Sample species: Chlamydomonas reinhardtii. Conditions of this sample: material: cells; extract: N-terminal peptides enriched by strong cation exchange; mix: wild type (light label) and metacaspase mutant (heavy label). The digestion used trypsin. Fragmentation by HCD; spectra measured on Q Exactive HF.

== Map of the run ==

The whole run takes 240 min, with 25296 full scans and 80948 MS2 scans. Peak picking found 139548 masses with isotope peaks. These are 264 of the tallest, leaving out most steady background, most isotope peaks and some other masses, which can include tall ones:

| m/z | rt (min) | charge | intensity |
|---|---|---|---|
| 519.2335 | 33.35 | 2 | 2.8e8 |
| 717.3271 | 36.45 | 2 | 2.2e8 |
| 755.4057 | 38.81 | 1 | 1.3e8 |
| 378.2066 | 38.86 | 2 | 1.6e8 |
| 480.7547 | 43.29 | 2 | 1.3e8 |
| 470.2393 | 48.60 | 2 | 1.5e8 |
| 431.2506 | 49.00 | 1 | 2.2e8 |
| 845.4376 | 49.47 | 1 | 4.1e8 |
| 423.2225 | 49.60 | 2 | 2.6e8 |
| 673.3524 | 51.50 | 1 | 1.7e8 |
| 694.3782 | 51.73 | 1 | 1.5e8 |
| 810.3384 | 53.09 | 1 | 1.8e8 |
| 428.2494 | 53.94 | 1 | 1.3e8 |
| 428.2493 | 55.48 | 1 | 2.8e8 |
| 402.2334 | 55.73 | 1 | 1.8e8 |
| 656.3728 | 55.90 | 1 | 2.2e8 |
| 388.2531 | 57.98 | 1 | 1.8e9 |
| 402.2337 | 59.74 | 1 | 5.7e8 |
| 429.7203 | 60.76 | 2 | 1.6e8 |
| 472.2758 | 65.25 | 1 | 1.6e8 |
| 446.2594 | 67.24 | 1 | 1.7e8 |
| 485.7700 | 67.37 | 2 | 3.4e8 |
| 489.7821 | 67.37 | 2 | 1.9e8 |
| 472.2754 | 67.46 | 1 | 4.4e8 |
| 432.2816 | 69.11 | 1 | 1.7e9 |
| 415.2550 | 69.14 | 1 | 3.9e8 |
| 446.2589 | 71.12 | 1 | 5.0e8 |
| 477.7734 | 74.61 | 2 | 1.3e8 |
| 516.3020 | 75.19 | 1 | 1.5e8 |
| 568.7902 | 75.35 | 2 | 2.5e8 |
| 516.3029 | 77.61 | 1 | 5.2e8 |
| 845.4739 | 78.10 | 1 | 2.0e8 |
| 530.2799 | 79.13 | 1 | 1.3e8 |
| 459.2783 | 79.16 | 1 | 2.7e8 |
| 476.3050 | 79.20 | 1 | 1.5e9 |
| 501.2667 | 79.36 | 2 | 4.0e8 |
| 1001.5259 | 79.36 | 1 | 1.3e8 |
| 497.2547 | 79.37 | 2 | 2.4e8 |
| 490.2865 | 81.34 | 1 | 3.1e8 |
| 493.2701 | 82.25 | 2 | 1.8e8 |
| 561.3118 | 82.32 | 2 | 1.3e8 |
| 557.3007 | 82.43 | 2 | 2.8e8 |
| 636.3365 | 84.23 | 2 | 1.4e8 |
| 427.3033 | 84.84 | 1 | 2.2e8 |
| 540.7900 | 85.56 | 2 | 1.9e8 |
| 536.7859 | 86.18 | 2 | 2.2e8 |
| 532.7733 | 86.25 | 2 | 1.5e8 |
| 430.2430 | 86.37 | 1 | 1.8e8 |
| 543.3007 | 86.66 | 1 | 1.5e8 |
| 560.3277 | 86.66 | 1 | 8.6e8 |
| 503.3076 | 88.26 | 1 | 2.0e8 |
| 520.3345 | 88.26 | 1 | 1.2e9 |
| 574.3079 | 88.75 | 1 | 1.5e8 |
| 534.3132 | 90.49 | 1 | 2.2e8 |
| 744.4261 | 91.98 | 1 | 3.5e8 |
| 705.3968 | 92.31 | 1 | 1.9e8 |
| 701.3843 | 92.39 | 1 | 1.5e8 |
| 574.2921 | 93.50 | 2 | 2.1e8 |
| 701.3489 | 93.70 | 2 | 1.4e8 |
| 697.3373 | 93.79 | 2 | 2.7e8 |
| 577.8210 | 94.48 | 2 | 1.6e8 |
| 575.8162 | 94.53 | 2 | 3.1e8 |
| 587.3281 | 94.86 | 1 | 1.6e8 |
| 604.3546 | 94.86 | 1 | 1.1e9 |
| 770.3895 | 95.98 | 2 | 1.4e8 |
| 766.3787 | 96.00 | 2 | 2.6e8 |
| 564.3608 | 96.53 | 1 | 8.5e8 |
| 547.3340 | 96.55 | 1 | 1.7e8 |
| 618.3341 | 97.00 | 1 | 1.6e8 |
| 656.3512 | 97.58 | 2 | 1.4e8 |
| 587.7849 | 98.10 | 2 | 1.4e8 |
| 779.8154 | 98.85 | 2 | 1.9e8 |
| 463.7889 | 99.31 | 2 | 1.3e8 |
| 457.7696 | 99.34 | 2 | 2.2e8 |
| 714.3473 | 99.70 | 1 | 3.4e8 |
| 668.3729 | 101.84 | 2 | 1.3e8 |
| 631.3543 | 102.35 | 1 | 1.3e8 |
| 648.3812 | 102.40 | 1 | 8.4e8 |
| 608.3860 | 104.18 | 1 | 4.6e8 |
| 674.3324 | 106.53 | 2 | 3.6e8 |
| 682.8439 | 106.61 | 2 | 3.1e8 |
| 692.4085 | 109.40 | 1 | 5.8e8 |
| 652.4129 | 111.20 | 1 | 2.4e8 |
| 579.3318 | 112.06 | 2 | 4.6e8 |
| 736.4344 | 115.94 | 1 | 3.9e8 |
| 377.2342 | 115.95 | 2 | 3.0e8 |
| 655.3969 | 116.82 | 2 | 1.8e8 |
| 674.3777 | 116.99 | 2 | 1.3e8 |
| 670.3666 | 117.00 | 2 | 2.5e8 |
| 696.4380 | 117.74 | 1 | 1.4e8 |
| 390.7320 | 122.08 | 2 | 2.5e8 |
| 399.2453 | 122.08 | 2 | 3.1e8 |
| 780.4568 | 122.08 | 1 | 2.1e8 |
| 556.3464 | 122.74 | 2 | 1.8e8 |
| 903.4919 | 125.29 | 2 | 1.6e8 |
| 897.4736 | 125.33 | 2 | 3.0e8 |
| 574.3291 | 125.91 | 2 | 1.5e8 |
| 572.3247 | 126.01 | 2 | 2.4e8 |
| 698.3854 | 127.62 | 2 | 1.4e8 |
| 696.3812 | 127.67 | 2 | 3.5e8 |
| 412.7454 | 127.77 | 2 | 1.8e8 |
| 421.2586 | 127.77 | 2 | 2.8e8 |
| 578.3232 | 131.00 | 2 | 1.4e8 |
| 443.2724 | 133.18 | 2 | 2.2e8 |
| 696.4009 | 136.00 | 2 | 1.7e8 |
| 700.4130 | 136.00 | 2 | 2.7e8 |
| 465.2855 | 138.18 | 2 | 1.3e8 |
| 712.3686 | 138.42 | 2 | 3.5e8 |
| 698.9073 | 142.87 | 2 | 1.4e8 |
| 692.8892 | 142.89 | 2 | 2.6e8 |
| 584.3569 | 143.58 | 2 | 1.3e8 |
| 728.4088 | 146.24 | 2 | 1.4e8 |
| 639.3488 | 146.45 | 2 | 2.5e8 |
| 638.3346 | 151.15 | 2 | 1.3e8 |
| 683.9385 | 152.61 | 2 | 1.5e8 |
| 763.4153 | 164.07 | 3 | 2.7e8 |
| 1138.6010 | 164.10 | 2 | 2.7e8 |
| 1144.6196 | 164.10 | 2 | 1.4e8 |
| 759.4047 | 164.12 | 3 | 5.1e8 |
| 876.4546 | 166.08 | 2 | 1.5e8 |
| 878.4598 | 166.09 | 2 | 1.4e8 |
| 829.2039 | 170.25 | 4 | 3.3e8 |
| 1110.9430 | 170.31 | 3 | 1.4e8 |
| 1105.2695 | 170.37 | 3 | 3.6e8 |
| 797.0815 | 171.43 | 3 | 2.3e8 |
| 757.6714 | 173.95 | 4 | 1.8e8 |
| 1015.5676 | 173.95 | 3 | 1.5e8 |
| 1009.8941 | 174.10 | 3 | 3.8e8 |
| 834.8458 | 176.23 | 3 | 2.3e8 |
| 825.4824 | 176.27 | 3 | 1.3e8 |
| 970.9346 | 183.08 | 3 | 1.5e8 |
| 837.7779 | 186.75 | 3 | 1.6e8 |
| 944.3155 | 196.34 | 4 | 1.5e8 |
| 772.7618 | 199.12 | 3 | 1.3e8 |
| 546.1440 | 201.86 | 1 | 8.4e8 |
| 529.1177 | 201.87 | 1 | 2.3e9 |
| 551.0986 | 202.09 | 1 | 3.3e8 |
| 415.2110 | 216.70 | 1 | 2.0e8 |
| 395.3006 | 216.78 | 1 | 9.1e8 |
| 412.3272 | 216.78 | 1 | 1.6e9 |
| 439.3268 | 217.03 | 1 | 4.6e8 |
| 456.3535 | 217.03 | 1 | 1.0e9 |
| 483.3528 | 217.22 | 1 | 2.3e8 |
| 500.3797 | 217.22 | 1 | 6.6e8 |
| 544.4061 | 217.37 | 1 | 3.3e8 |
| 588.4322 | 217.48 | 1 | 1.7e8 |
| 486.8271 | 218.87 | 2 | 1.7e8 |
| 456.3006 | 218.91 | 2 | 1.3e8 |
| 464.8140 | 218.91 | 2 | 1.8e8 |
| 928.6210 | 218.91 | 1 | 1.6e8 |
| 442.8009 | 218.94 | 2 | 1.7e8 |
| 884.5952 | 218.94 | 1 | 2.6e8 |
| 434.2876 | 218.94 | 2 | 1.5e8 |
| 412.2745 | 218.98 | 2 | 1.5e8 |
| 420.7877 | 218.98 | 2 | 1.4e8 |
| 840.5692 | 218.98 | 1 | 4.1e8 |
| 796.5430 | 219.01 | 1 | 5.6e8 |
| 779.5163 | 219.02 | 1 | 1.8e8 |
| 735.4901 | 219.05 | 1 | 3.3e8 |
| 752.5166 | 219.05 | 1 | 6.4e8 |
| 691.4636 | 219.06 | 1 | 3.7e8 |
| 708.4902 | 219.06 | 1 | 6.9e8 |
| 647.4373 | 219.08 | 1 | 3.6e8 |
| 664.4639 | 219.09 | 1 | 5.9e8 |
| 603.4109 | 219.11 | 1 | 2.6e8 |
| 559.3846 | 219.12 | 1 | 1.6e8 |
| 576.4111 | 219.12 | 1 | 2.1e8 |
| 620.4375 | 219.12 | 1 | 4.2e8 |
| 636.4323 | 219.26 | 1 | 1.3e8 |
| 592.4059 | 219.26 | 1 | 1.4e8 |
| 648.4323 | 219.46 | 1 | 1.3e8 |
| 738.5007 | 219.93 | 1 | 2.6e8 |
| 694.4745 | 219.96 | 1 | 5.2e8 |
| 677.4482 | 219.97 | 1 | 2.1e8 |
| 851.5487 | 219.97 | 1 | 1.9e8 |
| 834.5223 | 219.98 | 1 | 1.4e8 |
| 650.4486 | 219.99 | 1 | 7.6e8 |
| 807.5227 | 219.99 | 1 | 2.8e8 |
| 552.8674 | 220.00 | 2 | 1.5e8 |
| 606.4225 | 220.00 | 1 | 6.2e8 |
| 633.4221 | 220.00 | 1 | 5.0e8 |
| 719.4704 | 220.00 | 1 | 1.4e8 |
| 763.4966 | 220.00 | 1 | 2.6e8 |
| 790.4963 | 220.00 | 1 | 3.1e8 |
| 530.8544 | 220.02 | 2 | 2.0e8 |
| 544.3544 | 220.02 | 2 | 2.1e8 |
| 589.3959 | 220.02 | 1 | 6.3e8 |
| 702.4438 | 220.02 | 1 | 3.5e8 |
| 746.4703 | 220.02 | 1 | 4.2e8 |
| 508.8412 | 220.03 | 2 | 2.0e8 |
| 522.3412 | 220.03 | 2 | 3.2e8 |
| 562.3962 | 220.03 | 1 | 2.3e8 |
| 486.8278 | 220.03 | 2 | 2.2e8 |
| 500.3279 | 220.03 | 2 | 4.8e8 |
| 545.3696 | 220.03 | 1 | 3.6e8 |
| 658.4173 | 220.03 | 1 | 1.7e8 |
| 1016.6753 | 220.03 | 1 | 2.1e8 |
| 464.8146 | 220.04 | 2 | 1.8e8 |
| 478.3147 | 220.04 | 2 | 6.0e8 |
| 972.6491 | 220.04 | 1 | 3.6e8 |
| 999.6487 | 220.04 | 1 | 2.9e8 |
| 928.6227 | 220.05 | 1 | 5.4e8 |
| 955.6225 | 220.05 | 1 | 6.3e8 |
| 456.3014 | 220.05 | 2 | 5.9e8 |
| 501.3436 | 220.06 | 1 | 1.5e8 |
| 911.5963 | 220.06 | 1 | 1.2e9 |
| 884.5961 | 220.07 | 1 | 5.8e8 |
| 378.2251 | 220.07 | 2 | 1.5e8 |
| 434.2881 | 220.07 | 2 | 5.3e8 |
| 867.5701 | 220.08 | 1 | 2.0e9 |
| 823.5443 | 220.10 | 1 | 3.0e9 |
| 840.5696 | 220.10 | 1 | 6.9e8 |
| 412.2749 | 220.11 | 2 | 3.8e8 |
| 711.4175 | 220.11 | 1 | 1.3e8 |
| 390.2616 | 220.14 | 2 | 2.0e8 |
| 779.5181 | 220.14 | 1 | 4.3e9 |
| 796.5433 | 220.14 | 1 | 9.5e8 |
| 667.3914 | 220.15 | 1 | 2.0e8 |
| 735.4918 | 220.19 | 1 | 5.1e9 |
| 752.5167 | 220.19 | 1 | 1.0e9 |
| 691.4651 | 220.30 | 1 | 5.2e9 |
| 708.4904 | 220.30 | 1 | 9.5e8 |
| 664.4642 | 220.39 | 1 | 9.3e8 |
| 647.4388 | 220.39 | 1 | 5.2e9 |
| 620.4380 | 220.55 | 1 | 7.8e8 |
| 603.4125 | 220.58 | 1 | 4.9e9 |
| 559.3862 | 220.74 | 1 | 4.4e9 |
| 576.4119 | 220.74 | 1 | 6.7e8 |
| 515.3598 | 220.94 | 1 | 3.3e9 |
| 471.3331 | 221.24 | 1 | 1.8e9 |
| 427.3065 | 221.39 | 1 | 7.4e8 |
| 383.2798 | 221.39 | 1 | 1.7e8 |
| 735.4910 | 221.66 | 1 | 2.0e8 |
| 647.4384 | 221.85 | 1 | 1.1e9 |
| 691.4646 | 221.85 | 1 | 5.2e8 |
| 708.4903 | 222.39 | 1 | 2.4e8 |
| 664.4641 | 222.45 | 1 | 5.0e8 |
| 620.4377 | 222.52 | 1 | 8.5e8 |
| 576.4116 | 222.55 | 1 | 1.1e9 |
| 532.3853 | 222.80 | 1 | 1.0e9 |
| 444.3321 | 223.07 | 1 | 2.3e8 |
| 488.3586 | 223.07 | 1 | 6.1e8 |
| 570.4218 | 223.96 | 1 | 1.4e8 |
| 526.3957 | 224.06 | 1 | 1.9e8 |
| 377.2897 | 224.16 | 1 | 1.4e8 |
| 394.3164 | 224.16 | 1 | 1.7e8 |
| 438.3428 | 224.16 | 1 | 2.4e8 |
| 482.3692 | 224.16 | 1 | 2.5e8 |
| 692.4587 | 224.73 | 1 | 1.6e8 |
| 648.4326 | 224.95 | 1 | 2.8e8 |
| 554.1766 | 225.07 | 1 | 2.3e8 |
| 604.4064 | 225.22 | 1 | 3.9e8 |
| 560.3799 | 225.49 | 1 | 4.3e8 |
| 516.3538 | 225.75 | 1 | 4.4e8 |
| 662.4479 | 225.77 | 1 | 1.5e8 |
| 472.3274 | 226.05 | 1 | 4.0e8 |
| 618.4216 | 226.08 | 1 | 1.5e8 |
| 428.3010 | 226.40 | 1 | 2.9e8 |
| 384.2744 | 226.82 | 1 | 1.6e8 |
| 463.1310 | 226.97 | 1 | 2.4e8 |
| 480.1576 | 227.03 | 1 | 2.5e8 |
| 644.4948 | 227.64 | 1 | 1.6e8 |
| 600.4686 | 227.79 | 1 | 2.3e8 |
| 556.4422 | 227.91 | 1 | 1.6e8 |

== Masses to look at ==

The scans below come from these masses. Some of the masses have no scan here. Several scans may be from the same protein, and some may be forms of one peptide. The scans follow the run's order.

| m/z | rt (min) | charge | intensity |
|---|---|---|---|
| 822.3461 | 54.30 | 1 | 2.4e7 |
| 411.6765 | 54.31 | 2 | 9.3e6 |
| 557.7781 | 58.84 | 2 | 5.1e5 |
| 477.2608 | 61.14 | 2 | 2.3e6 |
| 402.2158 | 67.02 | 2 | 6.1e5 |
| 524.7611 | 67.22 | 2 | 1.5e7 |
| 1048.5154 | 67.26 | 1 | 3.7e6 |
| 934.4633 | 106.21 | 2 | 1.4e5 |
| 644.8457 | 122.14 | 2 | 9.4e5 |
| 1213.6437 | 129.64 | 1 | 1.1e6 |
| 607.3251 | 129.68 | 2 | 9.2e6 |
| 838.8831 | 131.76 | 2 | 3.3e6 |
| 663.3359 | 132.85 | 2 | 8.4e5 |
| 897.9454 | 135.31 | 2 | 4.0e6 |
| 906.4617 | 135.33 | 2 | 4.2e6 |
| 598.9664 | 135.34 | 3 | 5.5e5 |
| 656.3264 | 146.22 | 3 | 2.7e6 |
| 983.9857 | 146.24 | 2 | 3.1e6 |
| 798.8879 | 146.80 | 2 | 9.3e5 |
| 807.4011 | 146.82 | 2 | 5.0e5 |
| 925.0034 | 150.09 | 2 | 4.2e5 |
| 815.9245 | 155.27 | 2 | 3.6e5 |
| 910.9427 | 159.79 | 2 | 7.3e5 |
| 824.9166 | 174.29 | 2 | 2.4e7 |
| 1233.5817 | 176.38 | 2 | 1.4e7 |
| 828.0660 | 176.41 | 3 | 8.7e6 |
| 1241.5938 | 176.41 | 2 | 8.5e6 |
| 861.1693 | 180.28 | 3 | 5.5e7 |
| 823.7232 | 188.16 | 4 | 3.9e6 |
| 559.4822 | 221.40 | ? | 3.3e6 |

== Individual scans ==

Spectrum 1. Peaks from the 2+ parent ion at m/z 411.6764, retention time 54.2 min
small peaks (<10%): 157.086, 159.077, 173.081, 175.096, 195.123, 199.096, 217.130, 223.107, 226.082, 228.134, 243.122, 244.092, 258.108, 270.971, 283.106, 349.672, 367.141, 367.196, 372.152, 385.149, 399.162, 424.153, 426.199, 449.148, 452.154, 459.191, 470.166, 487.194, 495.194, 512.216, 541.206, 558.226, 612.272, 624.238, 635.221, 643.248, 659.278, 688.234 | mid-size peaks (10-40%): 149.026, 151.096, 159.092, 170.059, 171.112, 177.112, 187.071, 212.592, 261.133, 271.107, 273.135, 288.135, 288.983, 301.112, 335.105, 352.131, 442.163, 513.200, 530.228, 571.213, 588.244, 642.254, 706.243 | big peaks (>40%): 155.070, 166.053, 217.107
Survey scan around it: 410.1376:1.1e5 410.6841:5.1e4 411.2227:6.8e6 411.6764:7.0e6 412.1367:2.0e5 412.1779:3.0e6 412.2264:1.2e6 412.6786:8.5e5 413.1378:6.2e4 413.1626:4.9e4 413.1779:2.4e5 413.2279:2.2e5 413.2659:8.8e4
Rank 1: VAGENWM[+15.9949] (highly likely)
Explained peaks: W immonium = 159.092, y1 = 166.053, b2 = 171.112, b3 = 228.134, int(AGE) = 258.108, int(GEN-H2O) = 283.106, y2-CH4SO = 288.135, int(GEN) = 301.112, y2 = 352.131, int(AGEN) = 372.152, y3-NH3 = 449.148, int(GENW) = 487.194, y5-CH4SO = 588.244, y5-NH3 = 635.221, y6-CH4SO = 659.278, y6-NH3 = 706.243

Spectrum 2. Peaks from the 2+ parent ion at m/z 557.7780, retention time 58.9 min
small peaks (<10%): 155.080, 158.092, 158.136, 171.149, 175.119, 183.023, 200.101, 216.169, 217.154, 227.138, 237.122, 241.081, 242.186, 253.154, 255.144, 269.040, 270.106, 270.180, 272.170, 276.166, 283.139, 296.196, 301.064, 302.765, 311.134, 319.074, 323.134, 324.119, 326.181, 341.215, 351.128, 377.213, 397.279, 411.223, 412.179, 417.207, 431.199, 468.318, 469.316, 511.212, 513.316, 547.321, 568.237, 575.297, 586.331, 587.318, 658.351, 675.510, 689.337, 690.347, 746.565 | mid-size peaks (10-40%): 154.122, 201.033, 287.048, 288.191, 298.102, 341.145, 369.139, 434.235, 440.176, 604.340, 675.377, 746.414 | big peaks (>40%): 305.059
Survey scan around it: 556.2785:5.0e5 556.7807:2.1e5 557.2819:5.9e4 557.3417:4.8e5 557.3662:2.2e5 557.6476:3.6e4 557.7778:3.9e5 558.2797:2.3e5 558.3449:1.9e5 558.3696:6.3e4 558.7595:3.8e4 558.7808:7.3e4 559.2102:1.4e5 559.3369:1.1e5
Rank 1: [-17.0265]-QEGAAAGLGTTR (almost certain)
Explained peaks: y1-NH3 = 158.092, y1 = 175.119, int(GAA) = 200.101, b2 = 241.081, a3 = 270.106, y2 = 276.166, b3 = 298.102, a4 = 341.145, b4-H2O = 351.128, b4 = 369.139, y3 = 377.213, a5 = 412.179, y4-NH3 = 417.207, y4 = 434.235, b5 = 440.176, b6 = 511.212, y5 = 547.321, b7 = 568.237, y6-H2O = 586.331, y6-NH3 = 587.318, y6 = 604.340, y7-NH3 = 658.351, y7 = 675.377, y8 = 746.414

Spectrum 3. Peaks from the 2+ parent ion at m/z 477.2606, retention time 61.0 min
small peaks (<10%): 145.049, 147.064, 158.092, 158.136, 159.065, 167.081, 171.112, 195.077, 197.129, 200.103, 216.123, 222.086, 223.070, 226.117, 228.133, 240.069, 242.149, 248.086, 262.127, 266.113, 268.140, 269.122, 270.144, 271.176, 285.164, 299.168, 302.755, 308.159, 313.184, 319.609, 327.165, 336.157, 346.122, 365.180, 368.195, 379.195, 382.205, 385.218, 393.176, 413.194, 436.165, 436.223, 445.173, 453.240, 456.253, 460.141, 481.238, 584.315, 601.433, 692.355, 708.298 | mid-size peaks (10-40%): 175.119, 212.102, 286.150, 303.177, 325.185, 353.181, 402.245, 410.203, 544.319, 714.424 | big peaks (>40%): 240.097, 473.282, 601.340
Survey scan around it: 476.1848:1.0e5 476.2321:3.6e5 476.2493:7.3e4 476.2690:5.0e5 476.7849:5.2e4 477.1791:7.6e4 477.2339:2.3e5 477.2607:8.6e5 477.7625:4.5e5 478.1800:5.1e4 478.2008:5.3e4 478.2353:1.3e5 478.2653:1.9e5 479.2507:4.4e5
Rank 1: [-17.0265]-QQLGAAVQR (almost certain)
Explained peaks: y1-NH3 = 158.092, int(LG) = 171.112, y1 = 175.119, int(GAA) = 200.103, a2 = 212.102, b2-H2O = 222.086, b2-NH3 = 223.070, int(VQ) = 228.133, b2 = 240.097, int(QL) = 242.149, y2-H2O = 285.164, y2-NH3 = 286.150, int(QLG) = 299.168, y2 = 303.177, int(LGAA) = 313.184, a3 = 325.185, b3-NH3 = 336.157, b3 = 353.181, a4 = 382.205, y3-NH3 = 385.218, b4-NH3 = 393.176, y3 = 402.245, b4 = 410.203, y4-NH3 = 456.253, y4 = 473.282, b5 = 481.238, y5 = 544.319, y6-NH3 = 584.315, y6 = 601.340, y7 = 714.424

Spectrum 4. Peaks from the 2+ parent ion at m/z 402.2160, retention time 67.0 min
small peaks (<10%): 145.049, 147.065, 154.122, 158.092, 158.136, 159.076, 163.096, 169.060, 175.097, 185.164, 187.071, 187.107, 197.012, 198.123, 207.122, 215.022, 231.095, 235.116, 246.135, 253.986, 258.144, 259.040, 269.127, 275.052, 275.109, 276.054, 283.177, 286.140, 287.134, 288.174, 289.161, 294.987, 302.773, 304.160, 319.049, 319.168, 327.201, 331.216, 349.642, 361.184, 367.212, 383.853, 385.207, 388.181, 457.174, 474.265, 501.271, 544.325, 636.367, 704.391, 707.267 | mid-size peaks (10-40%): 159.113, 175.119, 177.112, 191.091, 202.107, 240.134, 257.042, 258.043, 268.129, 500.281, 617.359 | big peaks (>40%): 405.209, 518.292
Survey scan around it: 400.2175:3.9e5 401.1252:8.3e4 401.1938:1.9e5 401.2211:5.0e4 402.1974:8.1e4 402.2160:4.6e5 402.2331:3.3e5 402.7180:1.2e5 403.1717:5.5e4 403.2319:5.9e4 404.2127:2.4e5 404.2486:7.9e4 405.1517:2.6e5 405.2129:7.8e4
Rank 1: [+42.0106]-GSVLTER (almost certain)
Explained peaks: y1-NH3 = 158.092, a2 = 159.076, int(SV-CO) = 159.113, b2-H2O = 169.060, y1 = 175.119, b2 = 187.071, int(SV) = 187.107, int(TE) = 231.095, a3 = 258.144, b3-H2O = 268.129, b3 = 286.140, y2-NH3 = 287.134, y2 = 304.160, y3-NH3 = 388.181, y3 = 405.209, y4-H2O = 500.281, y4-NH3 = 501.271, y4 = 518.292, y5 = 617.359, y6 = 704.391

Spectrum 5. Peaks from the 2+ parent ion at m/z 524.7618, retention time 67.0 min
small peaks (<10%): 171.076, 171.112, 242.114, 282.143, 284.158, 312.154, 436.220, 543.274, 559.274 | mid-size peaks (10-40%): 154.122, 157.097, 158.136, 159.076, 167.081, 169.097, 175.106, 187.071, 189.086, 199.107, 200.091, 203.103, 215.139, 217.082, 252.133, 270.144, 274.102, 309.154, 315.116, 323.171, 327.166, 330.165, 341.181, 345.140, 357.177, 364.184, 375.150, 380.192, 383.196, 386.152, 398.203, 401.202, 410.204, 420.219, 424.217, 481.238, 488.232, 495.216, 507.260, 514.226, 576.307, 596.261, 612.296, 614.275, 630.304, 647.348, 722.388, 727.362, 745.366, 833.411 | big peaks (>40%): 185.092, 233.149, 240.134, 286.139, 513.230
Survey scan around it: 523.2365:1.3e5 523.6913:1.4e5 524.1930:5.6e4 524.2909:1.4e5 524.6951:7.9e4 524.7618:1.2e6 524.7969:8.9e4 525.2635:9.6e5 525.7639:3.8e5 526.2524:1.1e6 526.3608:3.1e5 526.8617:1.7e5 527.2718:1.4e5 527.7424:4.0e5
Rank 1: TTTPAASADTL (highly likely)
Explained peaks: a2 = 175.106, b2-H2O = 185.092, b2 = 203.103, y2-H2O = 215.139, y2 = 233.149, int(PAA) = 240.134, int(TPA-H2O) = 252.133, int(TPA) = 270.144, int(SAD) = 274.102, b3-H2O = 286.139, int(PAAS) = 327.166, y3-H2O = 330.165, int(TPAA) = 341.181, int(ASAD) = 345.140, int(SADT) = 375.150, b4-H2O = 383.196, int(PAASA) = 398.203, b4 = 401.202, y5-H2O = 488.232, int(PAASAD) = 513.230, b6 = 543.274, y6-H2O = 559.274, b7-H2O = 612.296, b7 = 630.304, y8-H2O = 727.362, y8 = 745.366

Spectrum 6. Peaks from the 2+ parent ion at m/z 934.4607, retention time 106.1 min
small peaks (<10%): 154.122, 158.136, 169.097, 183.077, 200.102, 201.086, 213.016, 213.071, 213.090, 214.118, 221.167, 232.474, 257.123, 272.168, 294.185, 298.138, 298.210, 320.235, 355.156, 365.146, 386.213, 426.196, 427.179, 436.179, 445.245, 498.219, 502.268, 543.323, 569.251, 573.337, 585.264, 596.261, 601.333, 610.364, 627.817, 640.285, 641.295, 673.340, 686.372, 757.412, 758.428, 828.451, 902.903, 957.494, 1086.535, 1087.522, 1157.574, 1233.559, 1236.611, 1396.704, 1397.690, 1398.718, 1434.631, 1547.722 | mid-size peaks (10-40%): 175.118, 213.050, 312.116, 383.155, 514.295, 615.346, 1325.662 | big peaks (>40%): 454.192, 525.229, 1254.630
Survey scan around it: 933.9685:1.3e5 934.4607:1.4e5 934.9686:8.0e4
Rank 1: EAEAAAAPAEEAAATPLER (almost certain)
Explained peaks: int(AP) = 169.097, y1 = 175.118, b2-H2O = 183.077, b2 = 201.086, int(AAA) = 214.118, int(PAE) = 298.138, b3-H2O = 312.116, b4-H2O = 383.155, int(PAEE) = 427.179, b5-H2O = 454.192, int(PAEEA) = 498.219, y4 = 514.295, b6-H2O = 525.229, int(PAEEAA) = 569.251, b7-H2O = 596.261, y5 = 615.346, y12^2+ = 627.817, y6 = 686.372, y7 = 757.412, y8 = 828.451, y9 = 957.494, y10 = 1086.535, y11 = 1157.574, y12-H2O = 1236.611, y12 = 1254.630, y13 = 1325.662, y14 = 1396.704

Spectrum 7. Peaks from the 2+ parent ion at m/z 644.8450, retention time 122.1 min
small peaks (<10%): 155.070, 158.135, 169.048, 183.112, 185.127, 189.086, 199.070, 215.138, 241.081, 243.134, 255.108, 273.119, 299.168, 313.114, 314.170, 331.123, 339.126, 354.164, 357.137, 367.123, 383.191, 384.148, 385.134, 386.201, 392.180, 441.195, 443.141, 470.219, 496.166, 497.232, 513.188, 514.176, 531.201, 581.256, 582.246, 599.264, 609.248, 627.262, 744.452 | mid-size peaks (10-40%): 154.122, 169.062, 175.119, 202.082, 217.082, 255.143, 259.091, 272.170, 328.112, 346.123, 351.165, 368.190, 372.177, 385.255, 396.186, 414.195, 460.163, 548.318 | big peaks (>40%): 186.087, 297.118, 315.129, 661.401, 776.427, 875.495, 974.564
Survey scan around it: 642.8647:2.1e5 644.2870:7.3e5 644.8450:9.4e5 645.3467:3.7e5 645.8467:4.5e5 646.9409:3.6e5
Rank 1: EGQVVDLYIPR (almost certain)
Explained peaks: b2-H2O = 169.062, y1 = 175.119, int(GQ) = 186.087, y2-NH3 = 255.143, y2 = 272.170, b3-H2O = 297.118, int(VVD) = 314.170, b3 = 315.129, y3 = 385.255, a4 = 386.201, int(DLY) = 392.180, b4-H2O = 396.186, b4 = 414.195, y4 = 548.318, y5 = 661.401, y6 = 776.427, y7 = 875.495, y8 = 974.564

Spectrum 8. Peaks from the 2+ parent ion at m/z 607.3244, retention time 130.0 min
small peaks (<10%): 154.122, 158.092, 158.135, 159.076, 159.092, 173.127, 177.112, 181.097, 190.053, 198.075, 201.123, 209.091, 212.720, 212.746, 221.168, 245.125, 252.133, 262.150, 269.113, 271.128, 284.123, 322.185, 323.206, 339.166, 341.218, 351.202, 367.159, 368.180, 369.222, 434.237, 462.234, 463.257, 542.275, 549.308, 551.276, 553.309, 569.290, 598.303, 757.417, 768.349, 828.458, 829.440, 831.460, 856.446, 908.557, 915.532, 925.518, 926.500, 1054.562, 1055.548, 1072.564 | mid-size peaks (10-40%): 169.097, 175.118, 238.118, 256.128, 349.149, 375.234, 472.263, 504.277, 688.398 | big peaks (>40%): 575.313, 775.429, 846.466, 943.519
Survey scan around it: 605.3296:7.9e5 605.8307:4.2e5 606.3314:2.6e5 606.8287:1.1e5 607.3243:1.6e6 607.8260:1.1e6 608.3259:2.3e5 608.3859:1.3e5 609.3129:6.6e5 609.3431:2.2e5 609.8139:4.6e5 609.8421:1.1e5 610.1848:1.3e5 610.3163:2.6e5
Rank 1: [+42.0106]-VEPASIAELSR (almost certain)
Explained peaks: y1-NH3 = 158.092, int(AS) = 159.076, int(PA) = 169.097, int(SI-CO) = 173.127, y1 = 175.118, int(SI) = 201.123, int(PAS-H2O) = 238.118, y2-NH3 = 245.125, int(PAS) = 256.128, y2 = 262.150, b2 = 271.128, b3 = 368.180, y3 = 375.234, y9-H2O^2+ = 463.257, y9^2+ = 472.263, y4 = 504.277, int(PASIAE) = 569.290, y5 = 575.313, y6 = 688.398, y7-H2O = 757.417, y7 = 775.429, y8-H2O = 828.458, y8-NH3 = 829.440, y8 = 846.466, y9-NH3 = 926.500, y9 = 943.519, y10 = 1072.564

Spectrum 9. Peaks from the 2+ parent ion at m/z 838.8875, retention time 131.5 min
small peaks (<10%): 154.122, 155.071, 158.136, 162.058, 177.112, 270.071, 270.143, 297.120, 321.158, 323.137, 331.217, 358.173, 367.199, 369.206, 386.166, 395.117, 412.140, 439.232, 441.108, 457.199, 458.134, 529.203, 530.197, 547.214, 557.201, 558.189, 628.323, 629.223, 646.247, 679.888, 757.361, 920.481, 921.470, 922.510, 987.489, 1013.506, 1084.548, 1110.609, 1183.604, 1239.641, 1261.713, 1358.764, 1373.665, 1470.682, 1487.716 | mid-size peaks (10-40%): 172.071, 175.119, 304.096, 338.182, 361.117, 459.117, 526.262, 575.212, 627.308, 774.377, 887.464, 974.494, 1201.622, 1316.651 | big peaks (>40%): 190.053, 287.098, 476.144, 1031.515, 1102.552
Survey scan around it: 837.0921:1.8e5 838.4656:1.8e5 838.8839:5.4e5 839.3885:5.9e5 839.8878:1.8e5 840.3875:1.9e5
Rank 1: [+42.0106]-M[+15.9949]NGDVAGSLFTSTYR (almost certain)
Explained peaks: a1 = 162.058, int(NG) = 172.071, y1 = 175.119, b1 = 190.053, int(NGD) = 287.098, b3-CH4SO = 297.120, b2 = 304.096, y2-NH3 = 321.158, y2 = 338.182, b3 = 361.117, int(NGDV) = 386.166, y3 = 439.232, b4-H2O = 458.134, b4-NH3 = 459.117, b4 = 476.144, y4 = 526.262, a5 = 547.214, b5-H2O = 557.201, b5-NH3 = 558.189, b5 = 575.212, y5 = 627.308, b6-NH3 = 629.223, b6 = 646.247, y6 = 774.377, y7 = 887.464, y8 = 974.494, y9-H2O = 1013.506, y9 = 1031.515, y10-H2O = 1084.548, y10 = 1102.552, y11-H2O = 1183.604, y11 = 1201.622, y12 = 1316.651, y13 = 1373.665, y14-NH3 = 1470.682, y14 = 1487.716

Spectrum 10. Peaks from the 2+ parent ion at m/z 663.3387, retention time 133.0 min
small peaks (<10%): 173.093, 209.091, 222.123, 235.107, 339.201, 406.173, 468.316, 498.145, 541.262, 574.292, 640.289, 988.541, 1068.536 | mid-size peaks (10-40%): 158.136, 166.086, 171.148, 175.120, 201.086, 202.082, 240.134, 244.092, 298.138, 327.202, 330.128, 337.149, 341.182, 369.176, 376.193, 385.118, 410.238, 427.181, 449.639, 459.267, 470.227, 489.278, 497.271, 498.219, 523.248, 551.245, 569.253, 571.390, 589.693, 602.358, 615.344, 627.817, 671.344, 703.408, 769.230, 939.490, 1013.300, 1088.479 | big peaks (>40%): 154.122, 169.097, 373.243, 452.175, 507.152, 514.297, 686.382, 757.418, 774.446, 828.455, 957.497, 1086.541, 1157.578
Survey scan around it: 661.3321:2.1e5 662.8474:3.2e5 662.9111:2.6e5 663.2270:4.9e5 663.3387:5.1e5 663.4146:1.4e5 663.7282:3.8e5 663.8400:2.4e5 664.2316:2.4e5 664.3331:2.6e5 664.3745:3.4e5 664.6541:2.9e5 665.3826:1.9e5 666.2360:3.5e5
Relative to scan 6, the neutral mass is about 542.24 Da lighter. Recurring here: that scan's y5, y6, y7, y8, y9, y10, y11 and y12^2+.
Rank 1: APAEEAAATPLER (almost certain)
Explained peaks: b2 = 169.097, int(AT) = 173.093, y1 = 175.120, int(AE) = 201.086, b3-H2O = 222.123, b3 = 240.134, int(PAE) = 298.138, int(AEE) = 330.128, a4 = 341.182, b4 = 369.176, int(PAEE) = 427.181, a5 = 470.227, y4-NH3 = 497.271, b5 = 498.219, y4 = 514.297, a6 = 541.262, b6-H2O = 551.245, b6 = 569.253, y5 = 615.344, y12^2+ = 627.817, b7 = 640.289, y6 = 686.382, y7 = 757.418, y8 = 828.455, y9-H2O = 939.490, y9 = 957.497, y10-H2O = 1068.536, y10 = 1086.541, y11 = 1157.578

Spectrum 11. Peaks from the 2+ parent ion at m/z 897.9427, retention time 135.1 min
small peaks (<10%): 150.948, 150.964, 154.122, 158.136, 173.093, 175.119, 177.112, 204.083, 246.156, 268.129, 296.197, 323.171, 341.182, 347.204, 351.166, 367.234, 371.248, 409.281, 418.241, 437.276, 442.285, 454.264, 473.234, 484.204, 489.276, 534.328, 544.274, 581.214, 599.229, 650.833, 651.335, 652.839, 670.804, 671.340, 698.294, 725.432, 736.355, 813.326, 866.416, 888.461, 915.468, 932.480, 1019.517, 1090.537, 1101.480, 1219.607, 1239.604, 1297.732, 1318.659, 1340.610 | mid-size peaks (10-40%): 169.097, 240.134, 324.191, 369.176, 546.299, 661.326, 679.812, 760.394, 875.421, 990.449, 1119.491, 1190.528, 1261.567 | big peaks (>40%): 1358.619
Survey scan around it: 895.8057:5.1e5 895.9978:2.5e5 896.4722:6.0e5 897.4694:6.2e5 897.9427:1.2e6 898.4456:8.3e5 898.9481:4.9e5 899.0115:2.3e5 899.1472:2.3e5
Rank 1: [-17.0265]-QVLLPAAEDDVDGAATAR (almost certain)
Explained peaks: int(PA) = 169.097, int(AT) = 173.093, y1 = 175.119, int(PAA) = 240.134, y2 = 246.156, a3 = 296.197, b3 = 324.191, y3 = 347.204, int(PAAE) = 369.176, a4 = 409.281, y4 = 418.241, b4 = 437.276, int(PAAED) = 484.204, y5 = 489.276, b5 = 534.328, y6 = 546.299, int(PAAEDD) = 599.229, y7 = 661.326, y14-H2O^2+ = 670.804, y14^2+ = 679.812, y15^2+ = 736.355, y8 = 760.394, y9 = 875.421, y10 = 990.449, y11-H2O = 1101.480, y11 = 1119.491, y12 = 1190.528, y13 = 1261.567, y14-H2O = 1340.610, y14 = 1358.619

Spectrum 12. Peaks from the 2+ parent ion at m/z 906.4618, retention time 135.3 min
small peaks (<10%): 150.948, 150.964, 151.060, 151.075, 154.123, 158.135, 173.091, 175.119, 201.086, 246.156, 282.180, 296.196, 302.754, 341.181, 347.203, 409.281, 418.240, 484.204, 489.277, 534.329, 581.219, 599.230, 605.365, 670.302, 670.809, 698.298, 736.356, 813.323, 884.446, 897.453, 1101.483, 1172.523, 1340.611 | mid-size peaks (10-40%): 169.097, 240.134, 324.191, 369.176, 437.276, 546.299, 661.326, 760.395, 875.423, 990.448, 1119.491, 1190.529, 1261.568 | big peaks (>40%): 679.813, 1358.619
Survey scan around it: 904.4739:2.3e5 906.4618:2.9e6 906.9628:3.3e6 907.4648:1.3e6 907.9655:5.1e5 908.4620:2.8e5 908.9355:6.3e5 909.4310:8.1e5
Relative to scan 11, the neutral mass is about 17.04 Da heavier. The peaks in common include that scan's y9, y10, y11, y12, y13, y14, y14^2+ and y15^2+.
Rank 1: QVLLPAAEDDVDGAATAR (almost certain)
Explained peaks: int(PA) = 169.097, int(AT) = 173.091, y1 = 175.119, int(AE) = 201.086, int(PAA) = 240.134, y2 = 246.156, int(LPA) = 282.180, b3-NH3 = 324.191, y3 = 347.203, int(PAAE) = 369.176, y4 = 418.240, b4-NH3 = 437.276, int(PAAED) = 484.204, y5 = 489.277, b5-NH3 = 534.329, y6 = 546.299, int(PAAEDD) = 599.230, b6-NH3 = 605.365, y7 = 661.326, y14-H2O^2+ = 670.809, y14^2+ = 679.813, y15^2+ = 736.356, y8 = 760.395, y9 = 875.423, precursor-H2O^2+ = 897.453, y10 = 990.448, y11-H2O = 1101.483, y11 = 1119.491, y12-H2O = 1172.523, y12 = 1190.529, y13 = 1261.568, y14-H2O = 1340.611, y14 = 1358.619

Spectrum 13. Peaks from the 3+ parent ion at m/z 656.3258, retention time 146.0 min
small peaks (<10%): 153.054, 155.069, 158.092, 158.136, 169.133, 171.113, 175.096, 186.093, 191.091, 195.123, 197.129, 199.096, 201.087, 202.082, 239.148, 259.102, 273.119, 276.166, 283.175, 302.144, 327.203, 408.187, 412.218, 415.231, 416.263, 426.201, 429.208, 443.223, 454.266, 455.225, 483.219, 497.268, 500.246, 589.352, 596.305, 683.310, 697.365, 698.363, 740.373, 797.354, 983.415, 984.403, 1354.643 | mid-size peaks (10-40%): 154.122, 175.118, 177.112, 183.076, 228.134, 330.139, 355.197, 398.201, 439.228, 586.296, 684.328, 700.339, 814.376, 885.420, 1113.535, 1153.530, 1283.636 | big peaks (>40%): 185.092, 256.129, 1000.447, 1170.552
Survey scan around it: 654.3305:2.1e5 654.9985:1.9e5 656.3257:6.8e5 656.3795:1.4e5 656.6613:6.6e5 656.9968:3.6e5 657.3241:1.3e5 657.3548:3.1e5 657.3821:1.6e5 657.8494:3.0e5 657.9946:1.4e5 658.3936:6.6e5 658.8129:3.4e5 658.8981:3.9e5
Rank 1: [+42.0106]-AAAVGSNALGIDANNFYTR (almost certain)
Explained peaks: y1-NH3 = 158.092, int(AV) = 171.113, y1 = 175.118, b2 = 185.092, b2 iso1 = 186.093, int(SN) = 202.082, a3 = 228.134, b3 = 256.129, int(GSN) = 259.102, int(SNA) = 273.119, y2 = 276.166, a4 = 327.203, int(GSNA) = 330.139, b4 = 355.197, b5 = 412.218, y3 = 439.228, y4 = 586.296, y5-NH3 = 683.310, b8 = 684.328, y5 = 700.339, y6-NH3 = 797.354, y6 = 814.376, y7 = 885.420, y8-NH3 = 983.415, y8 = 1000.447, y9 = 1113.535, y10-NH3 = 1153.530, y10 = 1170.552, y11 = 1283.636

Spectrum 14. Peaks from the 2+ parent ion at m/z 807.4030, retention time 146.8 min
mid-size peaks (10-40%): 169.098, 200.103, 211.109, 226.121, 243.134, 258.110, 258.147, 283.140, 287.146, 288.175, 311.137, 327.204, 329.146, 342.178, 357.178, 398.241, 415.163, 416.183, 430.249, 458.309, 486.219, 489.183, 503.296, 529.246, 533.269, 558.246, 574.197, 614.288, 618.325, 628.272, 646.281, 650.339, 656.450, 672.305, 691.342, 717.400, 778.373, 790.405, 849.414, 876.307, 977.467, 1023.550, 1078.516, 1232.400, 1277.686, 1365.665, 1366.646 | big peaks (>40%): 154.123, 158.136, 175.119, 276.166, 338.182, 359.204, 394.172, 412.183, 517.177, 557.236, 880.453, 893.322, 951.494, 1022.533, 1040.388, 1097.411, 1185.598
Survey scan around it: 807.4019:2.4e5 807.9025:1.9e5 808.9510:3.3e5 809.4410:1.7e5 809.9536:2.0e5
Rank 1: QGAATYAAYVDNLTR (almost certain)
Explained peaks: y1 = 175.119, int(GAA) = 200.103, y2 = 276.166, b4-NH3 = 311.137, int(VDN) = 329.146, b5-NH3 = 412.183, y4 = 503.296, y5 = 618.325, b7-NH3 = 646.281, y6 = 717.400, y7 = 880.453, y8 = 951.494, y9 = 1022.533, y10 = 1185.598

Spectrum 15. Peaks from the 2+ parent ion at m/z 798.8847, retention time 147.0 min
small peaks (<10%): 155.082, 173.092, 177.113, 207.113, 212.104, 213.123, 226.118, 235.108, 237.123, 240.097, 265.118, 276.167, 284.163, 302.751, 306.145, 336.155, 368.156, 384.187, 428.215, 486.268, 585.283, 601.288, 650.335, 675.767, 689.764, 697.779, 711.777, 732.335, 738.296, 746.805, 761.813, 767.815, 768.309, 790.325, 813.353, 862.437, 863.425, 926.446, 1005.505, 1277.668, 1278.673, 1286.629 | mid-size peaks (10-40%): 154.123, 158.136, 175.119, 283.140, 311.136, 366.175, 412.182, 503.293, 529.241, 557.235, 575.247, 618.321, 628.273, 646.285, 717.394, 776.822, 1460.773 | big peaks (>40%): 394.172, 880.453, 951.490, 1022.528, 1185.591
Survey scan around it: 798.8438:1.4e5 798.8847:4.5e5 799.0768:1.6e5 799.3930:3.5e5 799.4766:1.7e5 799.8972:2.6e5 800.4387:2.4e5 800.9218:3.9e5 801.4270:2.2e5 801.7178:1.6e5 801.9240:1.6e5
Relative to scan 14, this peptide measures about 17.04 Da lighter. Shared peaks include that scan's y2, y4, y5, y6, y7, y8, y9 and y10.
Rank 1: [-17.0265]-QGAATYAAYVDNLTR (almost certain)
Explained peaks: int(AT-H2O) = 155.082, int(AT) = 173.092, y1 = 175.119, int(YA-CO) = 207.113, a3 = 212.104, int(YA) = 235.108, int(TY-CO) = 237.123, b3 = 240.097, int(TY) = 265.118, y2 = 276.167, a4 = 283.140, int(YAA) = 306.145, b4 = 311.136, int(ATY) = 336.155, a5 = 384.187, b5-H2O = 394.172, b5 = 412.182, y4-NH3 = 486.268, y4 = 503.293, b6-H2O = 557.235, b6 = 575.247, y5 = 618.321, b7-H2O = 628.273, b7 = 646.285, y6 = 717.394, y7-H2O = 862.437, y7-NH3 = 863.425, y7 = 880.453, y8 = 951.490, y9-NH3 = 1005.505, y9 = 1022.528, y10 = 1185.591, y11 = 1286.629

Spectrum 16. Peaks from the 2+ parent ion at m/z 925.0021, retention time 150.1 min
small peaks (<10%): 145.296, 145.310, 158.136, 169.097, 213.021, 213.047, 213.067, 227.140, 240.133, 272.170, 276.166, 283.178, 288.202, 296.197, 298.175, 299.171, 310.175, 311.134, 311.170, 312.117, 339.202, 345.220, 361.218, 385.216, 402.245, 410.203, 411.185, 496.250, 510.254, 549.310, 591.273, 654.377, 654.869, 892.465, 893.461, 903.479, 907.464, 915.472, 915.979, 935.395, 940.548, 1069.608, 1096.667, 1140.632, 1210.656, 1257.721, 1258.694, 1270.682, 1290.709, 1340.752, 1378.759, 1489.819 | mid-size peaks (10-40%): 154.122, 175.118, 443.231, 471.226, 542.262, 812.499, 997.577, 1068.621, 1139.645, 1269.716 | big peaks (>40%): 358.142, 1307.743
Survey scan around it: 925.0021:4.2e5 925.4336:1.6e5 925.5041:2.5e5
Rank 1: [-17.0265]-QVM[+15.9949]LAPAAAGQPLQLSVR (almost certain)
Explained peaks: int(AP) = 169.097, y1 = 175.118, int(APA) = 240.133, int(APAA) = 311.170, int(QPL) = 339.202, b3 = 358.142, y3 = 361.218, a4 = 443.231, b4 = 471.226, int(PAAAGQ) = 496.250, b5 = 542.262, y13^2+ = 654.377, y7 = 812.499, y8 = 940.548, y9 = 997.577, y10 = 1068.621, y11 = 1139.645, y13-NH3 = 1290.709, y13 = 1307.743, y14 = 1378.759

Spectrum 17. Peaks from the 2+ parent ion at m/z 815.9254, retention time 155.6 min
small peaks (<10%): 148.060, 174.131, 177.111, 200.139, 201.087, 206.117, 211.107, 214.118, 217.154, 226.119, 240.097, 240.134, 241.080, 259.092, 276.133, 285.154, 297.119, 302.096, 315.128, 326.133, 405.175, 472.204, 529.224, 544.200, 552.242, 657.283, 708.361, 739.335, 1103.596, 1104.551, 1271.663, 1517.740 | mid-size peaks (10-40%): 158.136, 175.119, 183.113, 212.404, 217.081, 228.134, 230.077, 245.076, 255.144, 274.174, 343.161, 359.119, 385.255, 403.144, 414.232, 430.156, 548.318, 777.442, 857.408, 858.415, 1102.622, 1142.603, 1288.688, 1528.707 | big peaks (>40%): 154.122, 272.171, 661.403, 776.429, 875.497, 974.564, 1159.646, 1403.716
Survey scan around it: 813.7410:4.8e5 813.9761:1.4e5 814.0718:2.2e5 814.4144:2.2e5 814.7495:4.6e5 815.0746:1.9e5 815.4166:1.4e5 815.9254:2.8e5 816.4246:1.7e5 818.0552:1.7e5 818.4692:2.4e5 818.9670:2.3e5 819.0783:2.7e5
Compared with scan 7, the neutral mass is about 342.16 Da heavier. Shared peaks include scan 7's y1, y2, y3, y4, y5, y6, y7 and y8. Shifted by that mass: that scan's b3 to 657.283 (b6 here).
Rank 1: INDEGQVVDLYIPR (almost certain)
Explained peaks: y1 = 175.119, a2 = 200.139, b2-NH3 = 211.107, int(DE-CO) = 217.081, b2 = 228.134, int(ND) = 230.077, int(DE) = 245.076, y2-NH3 = 255.144, y2 = 272.171, int(GQV) = 285.154, int(EGQ-H2O) = 297.119, int(DEG) = 302.096, int(EGQ) = 315.128, b3-NH3 = 326.133, b3 = 343.161, int(NDE) = 359.119, y3 = 385.255, int(DEGQ) = 430.156, b4 = 472.204, b5 = 529.224, y4 = 548.318, b6 = 657.283, y5 = 661.403, y6 = 776.429, y7 = 875.497, y8 = 974.564, y9 = 1102.622, y10 = 1159.646, y11-NH3 = 1271.663, y11 = 1288.688, y12 = 1403.716

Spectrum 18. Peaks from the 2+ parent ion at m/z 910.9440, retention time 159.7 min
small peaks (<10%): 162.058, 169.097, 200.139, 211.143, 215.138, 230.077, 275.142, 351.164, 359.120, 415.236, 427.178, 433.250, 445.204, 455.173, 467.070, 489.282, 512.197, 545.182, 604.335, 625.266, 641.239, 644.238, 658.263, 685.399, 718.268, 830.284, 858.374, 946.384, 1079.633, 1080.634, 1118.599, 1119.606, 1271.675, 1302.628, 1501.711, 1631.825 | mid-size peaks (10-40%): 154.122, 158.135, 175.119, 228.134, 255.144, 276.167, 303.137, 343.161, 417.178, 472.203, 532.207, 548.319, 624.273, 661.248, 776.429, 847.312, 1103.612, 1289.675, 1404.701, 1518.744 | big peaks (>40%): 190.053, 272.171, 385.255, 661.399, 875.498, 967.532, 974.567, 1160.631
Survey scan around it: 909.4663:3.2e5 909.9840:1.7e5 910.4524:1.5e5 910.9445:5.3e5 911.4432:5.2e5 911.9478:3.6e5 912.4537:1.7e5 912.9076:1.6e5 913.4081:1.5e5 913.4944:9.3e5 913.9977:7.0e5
Rank 1: [+43.0058]-M[+15.9949]INDEGQVVDLYIPR (about even)
Explained peaks: y1 = 175.119, int(IN-CO) = 200.139, int(IP) = 211.143, int(IN) = 228.134, int(ND) = 230.077, y2-NH3 = 255.144, y2 = 272.171, int(IND) = 343.161, int(NDE) = 359.120, y3 = 385.255, int(INDE) = 472.203, y4 = 548.319, b5-H2O = 644.238, y5 = 661.399, y6 = 776.429, y7 = 875.498, b8 = 946.384, y8 = 974.567

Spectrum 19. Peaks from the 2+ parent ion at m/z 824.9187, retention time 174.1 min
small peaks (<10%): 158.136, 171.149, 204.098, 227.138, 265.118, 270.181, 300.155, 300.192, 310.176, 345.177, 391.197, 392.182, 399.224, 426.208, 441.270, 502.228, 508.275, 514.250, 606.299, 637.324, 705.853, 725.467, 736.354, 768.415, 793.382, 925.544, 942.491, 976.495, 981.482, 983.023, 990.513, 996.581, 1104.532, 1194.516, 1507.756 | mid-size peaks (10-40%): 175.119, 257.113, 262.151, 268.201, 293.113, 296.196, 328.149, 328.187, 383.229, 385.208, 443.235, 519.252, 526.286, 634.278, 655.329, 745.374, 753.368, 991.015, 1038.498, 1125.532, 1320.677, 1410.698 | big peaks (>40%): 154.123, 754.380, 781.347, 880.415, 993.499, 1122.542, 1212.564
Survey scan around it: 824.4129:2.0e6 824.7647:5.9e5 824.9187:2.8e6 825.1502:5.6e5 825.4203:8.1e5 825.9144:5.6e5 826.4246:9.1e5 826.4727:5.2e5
Rank 1: none found

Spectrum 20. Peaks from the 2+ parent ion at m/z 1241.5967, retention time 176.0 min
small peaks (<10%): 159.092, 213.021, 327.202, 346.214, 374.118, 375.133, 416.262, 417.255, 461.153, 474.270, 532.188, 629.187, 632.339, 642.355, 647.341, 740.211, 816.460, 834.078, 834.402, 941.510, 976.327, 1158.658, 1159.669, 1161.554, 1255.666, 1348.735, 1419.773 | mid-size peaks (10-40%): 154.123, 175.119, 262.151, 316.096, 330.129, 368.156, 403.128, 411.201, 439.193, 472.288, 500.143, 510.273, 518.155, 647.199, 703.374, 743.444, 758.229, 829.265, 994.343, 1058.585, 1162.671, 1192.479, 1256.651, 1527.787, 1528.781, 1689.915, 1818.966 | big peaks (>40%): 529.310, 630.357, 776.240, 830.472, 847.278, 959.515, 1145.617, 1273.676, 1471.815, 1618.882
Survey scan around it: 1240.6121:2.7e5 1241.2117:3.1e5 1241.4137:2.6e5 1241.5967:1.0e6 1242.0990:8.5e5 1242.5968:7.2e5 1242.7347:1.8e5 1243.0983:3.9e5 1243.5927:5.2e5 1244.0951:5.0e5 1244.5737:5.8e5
Rank 1: QGM[+15.9949]SDEEAFK[+70.0419]QSVESITGPISR (highly likely)
Explained peaks: y1 = 175.119, y2 = 262.151, b3-NH3 = 316.096, int(K[+70.0419]Q) = 327.202, int(EEA) = 330.129, int(FK[+70.0419]) = 346.214, int(DEE) = 374.118, b4-NH3 = 403.128, int(SDEE) = 461.153, y4 = 472.288, int(FK[+70.0419]Q) = 474.270, b5-NH3 = 518.155, y5 = 529.310, y6 = 630.357, b6-NH3 = 647.199, y7 = 743.444, b7-NH3 = 776.240, y8 = 830.472, b8-NH3 = 847.278, y9-H2O = 941.510, y9 = 959.515, b9-NH3 = 994.343, y10 = 1058.585, y11 = 1145.617, b10-NH3 = 1192.479, y12-H2O = 1255.666, y12-NH3 = 1256.651, y12 = 1273.676, y13 = 1471.815, y14 = 1618.882, y15 = 1689.915, y16 = 1818.966

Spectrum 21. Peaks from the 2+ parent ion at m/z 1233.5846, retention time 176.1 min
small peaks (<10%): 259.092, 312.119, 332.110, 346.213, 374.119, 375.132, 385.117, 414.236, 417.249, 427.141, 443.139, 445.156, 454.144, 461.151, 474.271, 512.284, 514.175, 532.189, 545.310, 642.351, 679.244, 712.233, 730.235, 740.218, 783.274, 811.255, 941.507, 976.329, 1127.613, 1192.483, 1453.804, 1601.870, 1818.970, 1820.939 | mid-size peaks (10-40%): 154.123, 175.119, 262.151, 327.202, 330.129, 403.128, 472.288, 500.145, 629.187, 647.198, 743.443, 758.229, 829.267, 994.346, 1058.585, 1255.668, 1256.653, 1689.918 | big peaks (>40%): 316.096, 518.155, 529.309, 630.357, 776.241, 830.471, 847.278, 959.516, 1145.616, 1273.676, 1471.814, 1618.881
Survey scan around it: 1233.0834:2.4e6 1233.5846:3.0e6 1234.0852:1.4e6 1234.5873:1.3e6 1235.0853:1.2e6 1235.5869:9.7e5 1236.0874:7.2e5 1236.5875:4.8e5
Relative to scan 20, this peptide measures about 16.02 Da lighter. Shared peaks include scan 20's y9, y10, y11, y12, y13, y14, y15 and y16.
Rank 1: QGMSDEEAFK[+70.0419]QSVESITGPISR (highly likely)
Explained peaks: y1 = 175.119, int(EE) = 259.092, y2 = 262.151, int(EEA-H2O) = 312.119, int(K[+70.0419]Q) = 327.202, int(EEA) = 330.129, int(SDE) = 332.110, int(FK[+70.0419]) = 346.213, int(DEE) = 374.119, int(K[+70.0419]QS) = 414.236, int(AFK[+70.0419]) = 417.249, int(DEEA) = 445.156, int(SDEE) = 461.151, y4 = 472.288, int(FK[+70.0419]Q) = 474.271, y5-NH3 = 512.284, y5 = 529.309, int(AFK[+70.0419]Q) = 545.310, y6 = 630.357, y7 = 743.443, y8 = 830.471, y9-H2O = 941.507, y9 = 959.516, y10 = 1058.585, y11-H2O = 1127.613, y11 = 1145.616, y12-H2O = 1255.668, y12-NH3 = 1256.653, y12 = 1273.676, y13-H2O = 1453.804, y13 = 1471.814, y14 = 1618.881, y15 = 1689.918, y16 = 1818.970

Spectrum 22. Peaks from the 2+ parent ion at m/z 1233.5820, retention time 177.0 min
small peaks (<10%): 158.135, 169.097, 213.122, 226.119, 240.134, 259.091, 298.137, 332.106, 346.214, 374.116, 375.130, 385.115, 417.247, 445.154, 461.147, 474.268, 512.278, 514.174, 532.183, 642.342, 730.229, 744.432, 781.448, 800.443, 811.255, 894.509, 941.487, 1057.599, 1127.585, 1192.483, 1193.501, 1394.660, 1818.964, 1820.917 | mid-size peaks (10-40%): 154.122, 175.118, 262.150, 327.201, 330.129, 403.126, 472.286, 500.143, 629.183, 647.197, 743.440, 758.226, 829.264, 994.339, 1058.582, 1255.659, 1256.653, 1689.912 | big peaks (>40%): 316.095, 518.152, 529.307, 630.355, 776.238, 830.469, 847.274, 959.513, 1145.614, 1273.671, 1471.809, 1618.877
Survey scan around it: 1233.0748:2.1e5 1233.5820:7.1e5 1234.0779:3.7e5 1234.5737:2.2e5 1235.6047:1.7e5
The same precursor as scan 21. Recurring here: scan 21's y9, y10, y11, y12, y13, y14, y15 and y16.
Rank 1: QGMSDEEAFK[+70.0419]QSVESITGPISR (highly likely)
Explained peaks: y1 = 175.118, int(EE) = 259.091, y2 = 262.150, int(K[+70.0419]Q) = 327.201, int(EEA) = 330.129, int(SDE) = 332.106, int(FK[+70.0419]) = 346.214, int(DEE) = 374.116, int(AFK[+70.0419]) = 417.247, int(DEEA) = 445.154, int(SDEE) = 461.147, y4 = 472.286, int(FK[+70.0419]Q) = 474.268, y5-NH3 = 512.278, y5 = 529.307, y6 = 630.355, y7 = 743.440, y8 = 830.469, y9 = 959.513, y10 = 1058.582, y11 = 1145.614, b10 = 1193.501, y12-H2O = 1255.659, y12-NH3 = 1256.653, y12 = 1273.671, y13 = 1471.809, y14 = 1618.877, y15 = 1689.912, y16 = 1818.964

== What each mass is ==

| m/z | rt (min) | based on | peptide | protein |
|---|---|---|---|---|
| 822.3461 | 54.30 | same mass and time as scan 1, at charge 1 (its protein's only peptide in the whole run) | VAGENWM[+15.9949] | Citrate synthase (A0A2K3DVJ7) (rests on one peptide) |
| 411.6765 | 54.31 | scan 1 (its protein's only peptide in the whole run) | VAGENWM[+15.9949] | Citrate synthase (A0A2K3DVJ7) (rests on one peptide) |
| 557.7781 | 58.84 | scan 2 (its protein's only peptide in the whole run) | [-17.0265]-QEGAAAGLGTTR | Uncharacterized protein (A0A2K3DEV1) (rests on one peptide) |
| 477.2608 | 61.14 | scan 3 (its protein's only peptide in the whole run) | [-17.0265]-QQLGAAVQR | Uncharacterized protein (A0A2K3E385) (rests on one peptide) |
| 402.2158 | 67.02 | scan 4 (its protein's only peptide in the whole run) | [+42.0106]-GSVLTER | Flagellar associated protein (A0A2K3DBF1) (rests on one peptide) |
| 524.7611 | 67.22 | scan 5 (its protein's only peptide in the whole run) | TTTPAASADTL | CREG-like beta-barrel domain-containing protein (A8J605) (rests on one peptide) |
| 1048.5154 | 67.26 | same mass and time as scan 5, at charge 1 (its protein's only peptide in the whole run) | TTTPAASADTL | CREG-like beta-barrel domain-containing protein (A8J605) (rests on one peptide) |
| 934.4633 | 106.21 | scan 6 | EAEAAAAPAEEAAATPLER | CGE1 |
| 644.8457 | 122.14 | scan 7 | EGQVVDLYIPR | 40S ribosomal protein S21 (A8IXG3) |
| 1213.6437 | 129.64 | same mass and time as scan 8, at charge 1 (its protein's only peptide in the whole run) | [+42.0106]-VEPASIAELSR | Arsenite methyltransferase (A0A2K3D7F7) (rests on one peptide) |
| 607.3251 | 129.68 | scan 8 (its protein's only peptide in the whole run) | [+42.0106]-VEPASIAELSR | Arsenite methyltransferase (A0A2K3D7F7) (rests on one peptide) |
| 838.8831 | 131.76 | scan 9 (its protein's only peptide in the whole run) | [+42.0106]-M[+15.9949]NGDVAGSLFTSTYR | PACRG (rests on one peptide) |
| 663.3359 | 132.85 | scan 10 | APAEEAAATPLER | CGE1 |
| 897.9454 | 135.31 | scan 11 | [-17.0265]-QVLLPAAEDDVDGAATAR | tRNA ligase phosphodiesterase domain-containing protein (A0A2K3DLH3) |
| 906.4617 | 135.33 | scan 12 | QVLLPAAEDDVDGAATAR | tRNA ligase phosphodiesterase domain-containing protein (A0A2K3DLH3) |
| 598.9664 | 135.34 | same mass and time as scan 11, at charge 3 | [-17.0265]-QVLLPAAEDDVDGAATAR | tRNA ligase phosphodiesterase domain-containing protein (A0A2K3DLH3) |
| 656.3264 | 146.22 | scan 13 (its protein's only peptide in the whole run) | [+42.0106]-AAAVGSNALGIDANNFYTR | Uncharacterized protein (A0A2K3DXE1) (rests on one peptide) |
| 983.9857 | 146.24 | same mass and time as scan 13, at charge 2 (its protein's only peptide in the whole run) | [+42.0106]-AAAVGSNALGIDANNFYTR | Uncharacterized protein (A0A2K3DXE1) (rests on one peptide) |
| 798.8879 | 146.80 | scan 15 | [-17.0265]-QGAATYAAYVDNLTR | tRNA ligase phosphodiesterase domain-containing protein (A0A2K3DLH3) |
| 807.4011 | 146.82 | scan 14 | QGAATYAAYVDNLTR | tRNA ligase phosphodiesterase domain-containing protein (A0A2K3DLH3) |
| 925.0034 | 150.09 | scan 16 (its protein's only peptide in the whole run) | [-17.0265]-QVM[+15.9949]LAPAAAGQPLQLSVR | Uncharacterized protein (A0A2K3E2N7) (rests on one peptide) |
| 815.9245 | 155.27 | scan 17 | INDEGQVVDLYIPR | 40S ribosomal protein S21 (A8IXG3) |
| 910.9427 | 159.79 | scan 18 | [+43.0058]-M[+15.9949]INDEGQVVDLYIPR (only a guess) | 40S ribosomal protein S21 (A8IXG3), if the peptide is right |
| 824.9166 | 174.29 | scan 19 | unassigned | - |
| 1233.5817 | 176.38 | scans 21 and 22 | QGMSDEEAFK[+70.0419]QSVESITGPISR | Acetohydroxy-acid reductoisomerase (A8IAT4) |
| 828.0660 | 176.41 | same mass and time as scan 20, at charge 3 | QGM[+15.9949]SDEEAFK[+70.0419]QSVESITGPISR | Acetohydroxy-acid reductoisomerase (A8IAT4) |
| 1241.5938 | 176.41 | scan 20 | QGM[+15.9949]SDEEAFK[+70.0419]QSVESITGPISR | Acetohydroxy-acid reductoisomerase (A8IAT4) |
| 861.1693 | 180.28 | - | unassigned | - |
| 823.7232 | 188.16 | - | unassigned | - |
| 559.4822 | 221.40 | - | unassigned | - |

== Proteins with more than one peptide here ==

- Scans 6 and 10: 2 peptides of GrpE protein homolog (CGE1, Q945T1). These scans cover residues 45-63 of its 260 residues.
- Scans 7 and 17: 2 peptides of 40S ribosomal protein S21 (CHLRE_03g203450v5, A8IXG3). These scans cover residues 2-15 of its 82 residues. Scan 18 may belong here too.
- Scans 11, 12, 14 and 15: 2 peptides of tRNA ligase phosphodiesterase domain-containing protein (CHLRE_07g352800v5, A0A2K3DLH3). These scans cover residues 632-646 and 834-851 of its 1396 residues.